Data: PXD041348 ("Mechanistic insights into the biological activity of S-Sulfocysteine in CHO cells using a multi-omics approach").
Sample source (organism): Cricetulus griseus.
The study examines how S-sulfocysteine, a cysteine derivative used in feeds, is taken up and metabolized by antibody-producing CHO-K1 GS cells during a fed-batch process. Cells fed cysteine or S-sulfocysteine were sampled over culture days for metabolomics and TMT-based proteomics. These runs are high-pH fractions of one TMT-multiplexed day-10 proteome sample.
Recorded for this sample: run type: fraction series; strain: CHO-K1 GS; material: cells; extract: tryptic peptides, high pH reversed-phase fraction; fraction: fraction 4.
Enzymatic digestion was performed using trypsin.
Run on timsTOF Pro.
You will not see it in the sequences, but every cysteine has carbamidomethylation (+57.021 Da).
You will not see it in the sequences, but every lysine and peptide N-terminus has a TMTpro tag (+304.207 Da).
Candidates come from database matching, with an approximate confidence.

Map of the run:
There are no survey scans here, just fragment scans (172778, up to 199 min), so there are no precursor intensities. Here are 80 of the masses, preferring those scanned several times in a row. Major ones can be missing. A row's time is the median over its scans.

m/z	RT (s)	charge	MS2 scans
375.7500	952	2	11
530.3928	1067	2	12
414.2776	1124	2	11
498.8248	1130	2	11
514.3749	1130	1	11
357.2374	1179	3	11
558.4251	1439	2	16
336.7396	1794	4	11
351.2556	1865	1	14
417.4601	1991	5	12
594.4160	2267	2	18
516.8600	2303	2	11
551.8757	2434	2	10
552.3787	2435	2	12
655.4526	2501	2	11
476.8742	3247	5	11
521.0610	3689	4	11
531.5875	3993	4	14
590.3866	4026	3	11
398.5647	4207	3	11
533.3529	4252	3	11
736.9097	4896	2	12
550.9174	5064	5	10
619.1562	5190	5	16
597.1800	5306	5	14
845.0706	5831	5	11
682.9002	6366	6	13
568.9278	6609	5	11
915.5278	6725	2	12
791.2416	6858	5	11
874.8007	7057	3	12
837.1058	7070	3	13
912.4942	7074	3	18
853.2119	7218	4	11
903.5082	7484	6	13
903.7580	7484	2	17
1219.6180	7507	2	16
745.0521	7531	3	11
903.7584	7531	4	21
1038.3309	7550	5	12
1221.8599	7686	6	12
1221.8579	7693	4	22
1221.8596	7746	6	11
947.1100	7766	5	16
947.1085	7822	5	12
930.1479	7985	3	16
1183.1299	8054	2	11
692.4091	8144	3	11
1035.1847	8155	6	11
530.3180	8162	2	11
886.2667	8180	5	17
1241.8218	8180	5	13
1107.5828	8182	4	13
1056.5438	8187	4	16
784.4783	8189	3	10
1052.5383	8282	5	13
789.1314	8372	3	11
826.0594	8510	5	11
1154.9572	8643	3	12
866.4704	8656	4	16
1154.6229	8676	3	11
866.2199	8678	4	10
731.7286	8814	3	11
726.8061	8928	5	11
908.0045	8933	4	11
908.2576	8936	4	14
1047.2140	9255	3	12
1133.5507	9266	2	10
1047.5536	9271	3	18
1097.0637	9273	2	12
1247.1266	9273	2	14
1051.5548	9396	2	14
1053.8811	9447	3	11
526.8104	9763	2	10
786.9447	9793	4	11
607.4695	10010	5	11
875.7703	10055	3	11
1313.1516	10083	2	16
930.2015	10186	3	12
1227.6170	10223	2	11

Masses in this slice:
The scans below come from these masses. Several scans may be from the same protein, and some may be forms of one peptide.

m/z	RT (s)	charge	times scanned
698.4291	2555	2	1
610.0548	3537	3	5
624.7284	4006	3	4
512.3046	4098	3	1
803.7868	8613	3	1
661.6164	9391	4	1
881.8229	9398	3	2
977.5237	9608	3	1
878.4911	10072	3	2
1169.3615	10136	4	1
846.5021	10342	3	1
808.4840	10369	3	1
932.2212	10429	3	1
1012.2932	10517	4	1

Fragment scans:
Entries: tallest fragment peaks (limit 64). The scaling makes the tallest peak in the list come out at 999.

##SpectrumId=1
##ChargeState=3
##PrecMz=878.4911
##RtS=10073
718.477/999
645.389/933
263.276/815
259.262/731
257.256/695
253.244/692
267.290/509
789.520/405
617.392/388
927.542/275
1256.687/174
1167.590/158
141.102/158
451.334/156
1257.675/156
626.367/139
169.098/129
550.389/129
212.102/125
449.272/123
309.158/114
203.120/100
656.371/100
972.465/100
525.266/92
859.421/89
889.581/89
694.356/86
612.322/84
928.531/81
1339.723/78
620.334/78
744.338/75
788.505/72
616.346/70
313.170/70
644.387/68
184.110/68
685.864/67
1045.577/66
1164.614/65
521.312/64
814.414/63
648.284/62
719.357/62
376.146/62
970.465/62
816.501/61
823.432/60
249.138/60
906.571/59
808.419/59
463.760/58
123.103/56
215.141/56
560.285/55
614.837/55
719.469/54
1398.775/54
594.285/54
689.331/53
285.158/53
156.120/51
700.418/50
Proposed peptides:
#1 GSPVPGGALESMVQMVAPAVK (prob. 90%)
Peaks accounted for:
- internal PGG, 212.102
- b2, 449.272
- internal PGGALE, 525.266
- y2, 550.389
- a4, 617.392
- b4, 645.389
- y4, 718.477
- y5, 789.520
- b11, 1256.687

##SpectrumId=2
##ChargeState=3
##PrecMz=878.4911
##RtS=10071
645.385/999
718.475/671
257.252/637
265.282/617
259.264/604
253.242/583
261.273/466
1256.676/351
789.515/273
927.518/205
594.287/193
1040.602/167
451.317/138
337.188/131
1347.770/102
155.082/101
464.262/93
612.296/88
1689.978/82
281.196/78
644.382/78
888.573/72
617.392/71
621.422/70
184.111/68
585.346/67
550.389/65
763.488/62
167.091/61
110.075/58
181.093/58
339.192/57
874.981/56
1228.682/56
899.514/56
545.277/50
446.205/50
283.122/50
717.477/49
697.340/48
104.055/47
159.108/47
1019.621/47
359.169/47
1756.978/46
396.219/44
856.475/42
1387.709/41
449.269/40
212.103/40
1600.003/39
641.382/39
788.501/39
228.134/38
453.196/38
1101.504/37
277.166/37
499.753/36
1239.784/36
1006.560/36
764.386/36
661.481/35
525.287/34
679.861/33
Same precursor as scan 1 and at about the same time. Shared peaks include scan 1's b2, b4, b11, y2, y4 and y5.
Proposed peptides:
#1 GSPVPGGALESMVQMVAPAVK (prob. 99%)
Peaks accounted for:
- immonium M, 104.055
- internal PGG, 212.103
- internal SMVQ, 446.205
- b2, 449.269
- y1, 451.317
- y2, 550.389
- a4, 617.392
- y3, 621.422
- b4, 645.385
- y4, 718.475
- y5, 789.515
- b7, 856.475
- y6, 888.573
- b8, 927.518
- y7, 1019.621
- b9, 1040.602
- a11, 1228.682
- b11, 1256.676
- b12, 1387.709

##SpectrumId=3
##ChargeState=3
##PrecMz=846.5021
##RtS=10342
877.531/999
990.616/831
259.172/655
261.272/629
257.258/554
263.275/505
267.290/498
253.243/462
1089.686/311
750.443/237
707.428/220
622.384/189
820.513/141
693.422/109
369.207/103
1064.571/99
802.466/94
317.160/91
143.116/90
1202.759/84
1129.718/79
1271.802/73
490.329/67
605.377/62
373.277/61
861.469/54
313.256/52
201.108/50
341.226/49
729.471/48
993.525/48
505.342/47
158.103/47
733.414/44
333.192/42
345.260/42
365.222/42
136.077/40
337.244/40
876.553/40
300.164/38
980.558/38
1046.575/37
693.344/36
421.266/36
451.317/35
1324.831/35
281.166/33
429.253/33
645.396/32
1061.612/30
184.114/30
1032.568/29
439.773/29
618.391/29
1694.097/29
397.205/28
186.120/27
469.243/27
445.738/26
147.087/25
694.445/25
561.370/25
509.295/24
Proposed peptides:
#1 SLTTLGLVISALADQGAGKN (prob. 99%)
Peaks accounted for:
- internal GK, 490.329
- internal AGK, 561.370
- internal GAGK, 618.391
- y3, 622.384
- y4, 693.422
- b4, 707.428
- y5-17, 733.414
- y5, 750.443
- b5, 820.513
- y6-17, 861.469
- b6, 877.531
- b7, 990.616
- y7, 993.525
- y8, 1064.571
- b8, 1089.686
- b9, 1202.759
- b10-18, 1271.802

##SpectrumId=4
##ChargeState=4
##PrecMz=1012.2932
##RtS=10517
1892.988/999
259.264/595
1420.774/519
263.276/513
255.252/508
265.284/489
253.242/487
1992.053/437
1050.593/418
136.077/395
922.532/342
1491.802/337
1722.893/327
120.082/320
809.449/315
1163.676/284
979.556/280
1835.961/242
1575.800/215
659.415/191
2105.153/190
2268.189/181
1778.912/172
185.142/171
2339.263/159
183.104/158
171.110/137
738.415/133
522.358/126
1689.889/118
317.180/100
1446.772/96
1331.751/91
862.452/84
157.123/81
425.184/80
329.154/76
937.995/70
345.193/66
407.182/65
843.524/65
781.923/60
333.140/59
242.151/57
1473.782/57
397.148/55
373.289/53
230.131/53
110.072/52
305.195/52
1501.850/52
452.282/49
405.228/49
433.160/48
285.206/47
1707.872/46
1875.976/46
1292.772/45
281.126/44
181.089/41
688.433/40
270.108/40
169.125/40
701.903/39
Proposed peptides:
#1 FQSAAIGALQEASEAYLVGLFEDTNLCAIHAK (prob. 75%)
#2 FQSAAIGALQEASEAYLVGLFEDTNLCALHAK (prob. 15%)
Leucine and isoleucine cannot be told apart here.
Fragments explained for the leading candidate:
- immonium H, 110.072
- immonium F, 120.082
- immonium Y, 136.077
- internal LQ, 242.151
- b1, 452.282
- y2, 522.358
- y3, 659.415
- b4, 738.415
- b5, 809.449
- y5, 843.524
- b6, 922.532
- y14-18^2, 937.995
- b7, 979.556
- b8, 1050.593
- b9, 1163.676
- y9, 1331.751
- b11, 1420.774
- y10, 1446.772
- b12-18, 1473.782
- b12, 1491.802
- y11, 1575.800
- b14-18, 1689.889
- b14, 1707.872
- y12, 1722.893
- b15, 1778.912
- y13, 1835.961
- y14-17, 1875.976
- y14, 1892.988
- y15, 1992.053
- y16, 2105.153
- y17, 2268.189
- y18, 2339.263

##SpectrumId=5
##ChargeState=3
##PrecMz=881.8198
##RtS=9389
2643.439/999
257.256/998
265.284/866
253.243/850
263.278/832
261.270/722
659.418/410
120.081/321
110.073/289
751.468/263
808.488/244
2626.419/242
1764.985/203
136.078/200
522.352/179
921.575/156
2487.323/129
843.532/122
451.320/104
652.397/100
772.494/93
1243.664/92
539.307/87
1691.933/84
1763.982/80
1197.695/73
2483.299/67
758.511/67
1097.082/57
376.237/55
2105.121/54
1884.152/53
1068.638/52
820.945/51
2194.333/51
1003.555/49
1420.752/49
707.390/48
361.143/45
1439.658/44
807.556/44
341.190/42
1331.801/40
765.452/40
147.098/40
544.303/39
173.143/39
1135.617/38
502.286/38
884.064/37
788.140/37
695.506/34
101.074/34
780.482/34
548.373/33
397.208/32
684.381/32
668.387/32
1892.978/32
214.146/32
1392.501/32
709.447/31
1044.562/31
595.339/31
Proposed peptides:
#1 AYLVGLFEDTNLCAIHAK (prob. 80%)
#2 AYLVGLFEDTNLCALHAK (prob. 15%)
Leucine and isoleucine cannot be told apart here.
Fragments explained for the leading candidate:
- immonium H, 110.073
- immonium F, 120.081
- immonium Y, 136.078
- y1, 451.320
- y6^2, 502.286
- y2, 522.352
- b2, 539.307
- b3, 652.397
- y3, 659.418
- b4, 751.468
- y4, 772.494
- b5, 808.488
- y5, 843.532
- b6, 921.575
- y6, 1003.555
- y16-17^2, 1044.562
- b7, 1068.638
- b17^2, 1097.082
- b8, 1197.695
- y14, 1892.978
- y16, 2105.121
- p, 2643.439

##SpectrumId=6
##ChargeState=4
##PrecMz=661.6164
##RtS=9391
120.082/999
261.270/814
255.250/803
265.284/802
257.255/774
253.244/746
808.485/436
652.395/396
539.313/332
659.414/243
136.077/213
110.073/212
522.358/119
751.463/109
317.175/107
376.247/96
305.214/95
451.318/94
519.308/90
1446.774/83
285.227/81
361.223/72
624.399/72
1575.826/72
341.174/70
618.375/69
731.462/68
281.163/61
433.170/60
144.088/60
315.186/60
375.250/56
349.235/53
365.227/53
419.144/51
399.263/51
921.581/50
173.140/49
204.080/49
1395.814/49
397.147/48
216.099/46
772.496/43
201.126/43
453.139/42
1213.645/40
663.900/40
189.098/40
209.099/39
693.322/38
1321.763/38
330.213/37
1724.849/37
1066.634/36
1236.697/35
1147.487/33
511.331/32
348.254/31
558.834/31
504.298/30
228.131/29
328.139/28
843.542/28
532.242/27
Proposed peptides:
#1 AYLVGLFEDTNLCAIHAK (prob. 80%)
#2 AYLVGLFEDTNLCALHAK (prob. 15%)
Leucine and isoleucine cannot be told apart here.
Fragments explained for the leading candidate:
- immonium H, 110.073
- immonium F, 120.082
- immonium Y, 136.077
- whole tag, 305.214
- y3^2, 330.213
- a1, 348.254
- b1, 376.247
- y1, 451.318
- y2, 522.358
- b2, 539.313
- y7^2, 558.834
- a3, 624.399
- b3, 652.395
- y3, 659.414
- b4, 751.463
- y4, 772.496
- b5, 808.485
- y5, 843.542
- b6, 921.581
- y8-17, 1213.645
- y10, 1446.774
- y11, 1575.826

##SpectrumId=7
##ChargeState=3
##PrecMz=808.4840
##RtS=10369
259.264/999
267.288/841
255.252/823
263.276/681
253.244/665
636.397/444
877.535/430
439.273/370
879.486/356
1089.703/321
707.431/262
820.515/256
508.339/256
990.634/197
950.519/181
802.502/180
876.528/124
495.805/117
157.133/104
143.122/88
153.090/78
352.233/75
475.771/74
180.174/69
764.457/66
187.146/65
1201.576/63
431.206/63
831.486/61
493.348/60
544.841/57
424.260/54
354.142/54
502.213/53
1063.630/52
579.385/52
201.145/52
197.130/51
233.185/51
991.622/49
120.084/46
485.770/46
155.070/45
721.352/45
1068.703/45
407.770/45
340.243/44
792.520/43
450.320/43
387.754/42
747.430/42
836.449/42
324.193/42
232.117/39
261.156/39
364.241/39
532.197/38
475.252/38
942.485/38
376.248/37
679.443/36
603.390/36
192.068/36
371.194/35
Compared with scan 3, the neutral mass is about 114.05 Da lighter. The peaks in common include that scan's b4, b5, b6, b7 and b8. Moved by the same mass: that scan's y3 to 508.339 (y2 here), y5 to 636.397 (y4 here), y7 to 879.486 (y6 here), y8 to 950.519 (y7 here).
Proposed peptides:
#1 SLTTLGLVISALADQGAGK (prob. 99%)
Peaks accounted for:
- internal ALAD, 371.194
- y7^2, 475.771
- y2, 508.339
- y3, 579.385
- y4, 636.397
- b4, 707.431
- y5-17, 747.430
- y5, 764.457
- a5, 792.520
- b5-18, 802.502
- b5, 820.515
- b6, 877.535
- y6, 879.486
- y7, 950.519
- b7, 990.634
- y8, 1063.630
- b8, 1089.703

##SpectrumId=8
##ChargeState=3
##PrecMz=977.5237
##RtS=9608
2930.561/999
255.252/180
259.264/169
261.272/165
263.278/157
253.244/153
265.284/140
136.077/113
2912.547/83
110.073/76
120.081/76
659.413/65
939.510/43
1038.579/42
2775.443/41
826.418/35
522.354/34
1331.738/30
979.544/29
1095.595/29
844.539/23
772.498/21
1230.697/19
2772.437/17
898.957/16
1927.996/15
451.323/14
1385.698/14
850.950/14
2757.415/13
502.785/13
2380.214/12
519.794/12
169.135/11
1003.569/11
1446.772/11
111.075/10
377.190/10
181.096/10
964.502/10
Proposed peptides:
#1 ASEAYLVGLFEDTNLCAIHAK (prob. 80%)
#2 ASEAYLVGLFEDTNLCALHAK (prob. 15%)
Leucine and isoleucine cannot be told apart here.
Fragments explained for the leading candidate:
- immonium H, 110.073
- immonium H 13C, 111.075
- immonium F, 120.081
- immonium Y, 136.077
- y1, 451.323
- y2, 522.354
- y3, 659.413
- y4, 772.498
- b5, 826.418
- b6, 939.510
- y6, 1003.569
- b7, 1038.579
- b8, 1095.595
- y8, 1230.697
- y9, 1331.738
- y10, 1446.772
- b15, 1927.996
- p, 2930.561

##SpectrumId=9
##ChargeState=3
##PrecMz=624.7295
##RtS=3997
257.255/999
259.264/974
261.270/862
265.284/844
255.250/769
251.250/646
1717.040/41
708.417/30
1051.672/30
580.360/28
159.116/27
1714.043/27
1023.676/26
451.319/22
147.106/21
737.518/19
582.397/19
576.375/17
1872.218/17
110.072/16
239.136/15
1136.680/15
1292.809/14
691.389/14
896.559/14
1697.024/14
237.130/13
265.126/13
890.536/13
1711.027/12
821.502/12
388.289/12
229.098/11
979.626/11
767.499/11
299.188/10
Proposed peptides:
#1 KVSQIQEK (prob. 90%)
Peaks accounted for:
- y1, 451.319
- y2, 580.360
- y3-17, 691.389
- y3, 708.417
- b1, 737.518
- y4, 821.502
- a4, 1023.676
- b4, 1051.672
- b6, 1292.809

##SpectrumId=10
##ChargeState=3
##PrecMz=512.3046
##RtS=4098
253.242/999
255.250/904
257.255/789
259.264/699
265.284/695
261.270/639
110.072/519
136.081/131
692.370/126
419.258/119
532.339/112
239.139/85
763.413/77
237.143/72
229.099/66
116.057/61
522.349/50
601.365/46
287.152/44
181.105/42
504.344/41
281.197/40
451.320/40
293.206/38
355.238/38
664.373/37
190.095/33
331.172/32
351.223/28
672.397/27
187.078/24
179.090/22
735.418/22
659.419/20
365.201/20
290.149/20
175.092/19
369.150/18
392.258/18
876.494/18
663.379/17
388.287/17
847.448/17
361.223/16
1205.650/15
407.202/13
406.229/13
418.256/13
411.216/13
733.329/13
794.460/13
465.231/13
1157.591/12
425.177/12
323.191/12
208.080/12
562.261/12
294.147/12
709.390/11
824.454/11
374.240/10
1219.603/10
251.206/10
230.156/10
Proposed peptides:
#1 NLCAIHAK (prob. 75%)
#2 NLCALHAK (prob. 15%)
Leucine and isoleucine cannot be told apart here.
Fragments explained for the leading candidate:
- immonium H, 110.072
- b1, 419.258
- y1, 451.320
- a2, 504.344
- y2, 522.349
- b2, 532.339
- y3, 659.419
- a3, 664.373
- b3, 692.370
- a4, 735.418
- b4, 763.413
- b5, 876.494

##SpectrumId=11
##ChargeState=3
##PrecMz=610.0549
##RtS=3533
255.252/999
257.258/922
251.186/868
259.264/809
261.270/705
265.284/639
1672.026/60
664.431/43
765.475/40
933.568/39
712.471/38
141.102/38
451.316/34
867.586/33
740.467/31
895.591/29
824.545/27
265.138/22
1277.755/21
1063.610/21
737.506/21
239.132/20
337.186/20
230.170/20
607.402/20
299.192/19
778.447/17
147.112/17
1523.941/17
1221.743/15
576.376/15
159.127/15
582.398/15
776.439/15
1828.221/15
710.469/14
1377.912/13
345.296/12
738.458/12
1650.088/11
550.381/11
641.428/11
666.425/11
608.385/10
Proposed peptides:
#1 KSAPATGGVK (prob. 90%)
Peaks accounted for:
- y1, 451.316
- y2, 550.381
- y3, 607.402
- y4, 664.431
- b1, 737.506
- y5, 765.475
- b2, 824.545
- a3, 867.586
- b3, 895.591
- y7, 933.568
- b7, 1221.743

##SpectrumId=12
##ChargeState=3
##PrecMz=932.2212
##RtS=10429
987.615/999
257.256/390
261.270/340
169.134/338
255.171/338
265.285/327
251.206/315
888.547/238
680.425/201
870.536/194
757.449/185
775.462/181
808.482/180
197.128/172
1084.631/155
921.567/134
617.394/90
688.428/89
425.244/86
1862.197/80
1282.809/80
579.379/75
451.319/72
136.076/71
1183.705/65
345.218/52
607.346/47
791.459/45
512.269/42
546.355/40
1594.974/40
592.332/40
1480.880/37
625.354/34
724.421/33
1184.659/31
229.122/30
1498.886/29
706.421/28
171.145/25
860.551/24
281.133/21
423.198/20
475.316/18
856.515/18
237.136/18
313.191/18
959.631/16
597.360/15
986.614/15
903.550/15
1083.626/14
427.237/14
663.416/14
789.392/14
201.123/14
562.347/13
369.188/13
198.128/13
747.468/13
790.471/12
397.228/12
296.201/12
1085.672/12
Proposed peptides:
#1 AVAAASLVPVVESLVYLQTQK (prob. 99%)
Peaks accounted for:
- immonium Y, 136.076
- internal VP-28, 169.134
- internal VP, 197.128
- internal SL, 201.123
- y1, 451.319
- b2, 475.316
- internal PVVES, 512.269
- b3, 546.355
- y2-17, 562.347
- y2, 579.379
- b4, 617.394
- internal PVVESL, 625.354
- y3, 680.425
- b5, 688.428
- a6, 747.468
- b6-18, 757.449
- b6, 775.462
- y4-18, 790.471
- y4-17, 791.459
- y4, 808.482
- a7, 860.551
- b7-18, 870.536
- b7, 888.547
- y5-18, 903.550
- y5, 921.567
- b8, 987.615
- y6, 1084.631
- y7, 1183.705
- b11, 1282.809
- b13-18, 1480.880
- b13, 1498.886

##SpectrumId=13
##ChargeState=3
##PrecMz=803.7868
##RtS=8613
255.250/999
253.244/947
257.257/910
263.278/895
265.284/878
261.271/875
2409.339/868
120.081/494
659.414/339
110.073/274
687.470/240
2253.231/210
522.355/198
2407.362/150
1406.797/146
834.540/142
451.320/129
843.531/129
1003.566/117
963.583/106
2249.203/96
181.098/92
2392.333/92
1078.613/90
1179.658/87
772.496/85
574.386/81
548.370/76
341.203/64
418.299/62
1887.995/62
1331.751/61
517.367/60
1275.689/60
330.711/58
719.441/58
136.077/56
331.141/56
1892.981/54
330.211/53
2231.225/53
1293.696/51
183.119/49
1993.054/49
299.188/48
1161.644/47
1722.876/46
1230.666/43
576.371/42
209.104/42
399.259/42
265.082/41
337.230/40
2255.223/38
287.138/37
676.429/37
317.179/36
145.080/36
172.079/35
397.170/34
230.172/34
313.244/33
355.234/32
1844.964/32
Proposed peptides:
#1 LVGLFEDTNLCAIHAK (prob. 80%)
#2 LVGLFEDTNLCALHAK (prob. 15%)
Leucine and isoleucine cannot be told apart here.
Fragments explained for the leading candidate:
- immonium H, 110.073
- immonium F, 120.081
- y3^2, 330.211
- b1, 418.299
- y1, 451.320
- b2, 517.367
- y2, 522.355
- b3, 574.386
- y3, 659.414
- b4, 687.470
- y4, 772.496
- b5, 834.540
- y5, 843.531
- b6, 963.583
- y6, 1003.566
- b7, 1078.613
- b8-18, 1161.644
- b8, 1179.658
- b9-18, 1275.689
- b9, 1293.696
- y9, 1331.751
- b10, 1406.797
- y12, 1722.876
- b14, 1887.995
- y14, 1892.981
- p, 2409.339

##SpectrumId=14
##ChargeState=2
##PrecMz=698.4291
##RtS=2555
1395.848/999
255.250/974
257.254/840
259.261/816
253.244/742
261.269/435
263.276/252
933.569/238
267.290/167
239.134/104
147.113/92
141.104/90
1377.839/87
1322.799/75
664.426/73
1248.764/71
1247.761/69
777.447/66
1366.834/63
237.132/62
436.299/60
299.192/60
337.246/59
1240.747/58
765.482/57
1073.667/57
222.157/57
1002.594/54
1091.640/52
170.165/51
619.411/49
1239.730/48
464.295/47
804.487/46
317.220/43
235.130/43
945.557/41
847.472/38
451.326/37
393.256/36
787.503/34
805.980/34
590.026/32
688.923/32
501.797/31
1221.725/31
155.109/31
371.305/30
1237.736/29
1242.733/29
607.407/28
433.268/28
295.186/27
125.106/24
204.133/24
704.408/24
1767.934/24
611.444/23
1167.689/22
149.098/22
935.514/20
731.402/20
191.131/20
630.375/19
Relative to scan 11, this peptide measures about 432.30 Da lighter. Recurring here: scan 11's y1, y3, y4, y5 and y7.
Proposed peptides:
#1 SAPATGGVK (prob. 90%)
Peaks accounted for:
- y1, 451.326
- y3, 607.407
- y4, 664.426
- y5, 765.482
- y7, 933.569
- p, 1395.848

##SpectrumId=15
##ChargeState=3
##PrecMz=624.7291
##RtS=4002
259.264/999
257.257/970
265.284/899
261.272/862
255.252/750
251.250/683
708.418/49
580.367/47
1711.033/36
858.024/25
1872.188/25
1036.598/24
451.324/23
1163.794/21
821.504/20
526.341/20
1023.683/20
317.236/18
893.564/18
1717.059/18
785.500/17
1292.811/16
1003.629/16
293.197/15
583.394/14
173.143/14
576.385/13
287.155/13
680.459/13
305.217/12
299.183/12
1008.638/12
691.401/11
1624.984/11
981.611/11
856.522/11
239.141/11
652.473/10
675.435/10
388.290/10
Same precursor as scan 9 and at about the same time. The peaks in common include scan 9's b6, y1, y2, y3 and y4.
Proposed peptides:
#1 KVSQIQEK (prob. 90%)
Peaks accounted for:
- whole tag, 305.217
- y1, 451.324
- b4^2, 526.341
- y2, 580.367
- y3-17, 691.401
- y3, 708.418
- y4, 821.504
- y6, 1036.598
- b6, 1292.811

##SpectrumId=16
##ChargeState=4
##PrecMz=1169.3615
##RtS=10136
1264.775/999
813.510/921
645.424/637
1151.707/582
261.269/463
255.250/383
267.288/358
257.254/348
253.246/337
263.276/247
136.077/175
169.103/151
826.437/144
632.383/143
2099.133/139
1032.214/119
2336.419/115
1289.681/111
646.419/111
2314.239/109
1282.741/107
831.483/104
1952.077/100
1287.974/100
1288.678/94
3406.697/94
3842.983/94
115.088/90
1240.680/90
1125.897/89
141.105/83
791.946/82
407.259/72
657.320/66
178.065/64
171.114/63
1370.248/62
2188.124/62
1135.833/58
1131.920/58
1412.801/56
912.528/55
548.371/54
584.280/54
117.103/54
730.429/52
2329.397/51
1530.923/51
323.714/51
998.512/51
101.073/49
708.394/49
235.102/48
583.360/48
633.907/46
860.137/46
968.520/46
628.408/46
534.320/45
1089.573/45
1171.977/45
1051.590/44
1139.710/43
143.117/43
Proposed peptides:
#1 KAEEVVPPAMYQFSQYVCQQTGLEMPQLPAPPK (prob. 90%)
Peaks accounted for:
- immonium Y, 136.077
- internal GL-28, 143.117
- internal GL, 171.114
- y5^2, 407.259
- y2, 548.371
- b5^2, 583.360
- y3-17, 628.408
- y3, 645.424
- y5, 813.510
- b11^2, 912.528
- y8, 1151.707
- b6, 1264.775
- y9, 1282.741
- b17^2, 1288.678
- b12, 1952.077
- b13, 2099.133
- b15, 2314.239

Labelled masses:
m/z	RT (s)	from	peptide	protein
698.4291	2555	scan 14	SAPATGGVK	Histone H3 (G3H2T7)
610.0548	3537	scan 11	KSAPATGGVK	Histone H3 (G3H2T7)
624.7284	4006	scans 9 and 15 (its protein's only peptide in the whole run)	KVSQIQEK	Bst2 (rests on one peptide)
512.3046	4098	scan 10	NLCAIHAK (I or L uncertain)	Histone H3 (G3H2T7)
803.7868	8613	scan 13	LVGLFEDTNLCAIHAK (I or L uncertain)	Histone H3 (G3H2T7)
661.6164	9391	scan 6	AYLVGLFEDTNLCAIHAK (I or L uncertain)	Histone H3 (G3H2T7)
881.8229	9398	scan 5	AYLVGLFEDTNLCAIHAK (I or L uncertain)	Histone H3 (G3H2T7)
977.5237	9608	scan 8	ASEAYLVGLFEDTNLCAIHAK (I or L uncertain)	Histone H3 (G3H2T7)
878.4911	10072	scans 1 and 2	GSPVPGGALESMVQMVAPAVK	Kif13b
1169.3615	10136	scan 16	KAEEVVPPAMYQFSQYVCQQTGLEMPQLPAPPK	Micos13
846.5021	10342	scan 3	SLTTLGLVISALADQGAGKN	Kif13b
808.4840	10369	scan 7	SLTTLGLVISALADQGAGK	Kif13b
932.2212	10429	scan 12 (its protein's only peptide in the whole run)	AVAAASLVPVVESLVYLQTQK	Btaf1 (rests on one peptide)
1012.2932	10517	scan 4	FQSAAIGALQEASEAYLVGLFEDTNLCAIHAK (I or L uncertain)	a variant or close relative of Histone H3 (G3H2T7)

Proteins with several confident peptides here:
- Scans 1, 2, 3 and 7: 3 peptides of Kinesin-like protein KIF13B isoform X4 (Kif13b, A0A9J7EY05). These scans cover residues 279-298 and 1511-1531 of its 1848 residues.
- Scans 4, 5, 6, 8, 10, 11, 13 and 14: 7 peptides of Histone H3 (I79_004539, G3H2T7) or of its close relatives.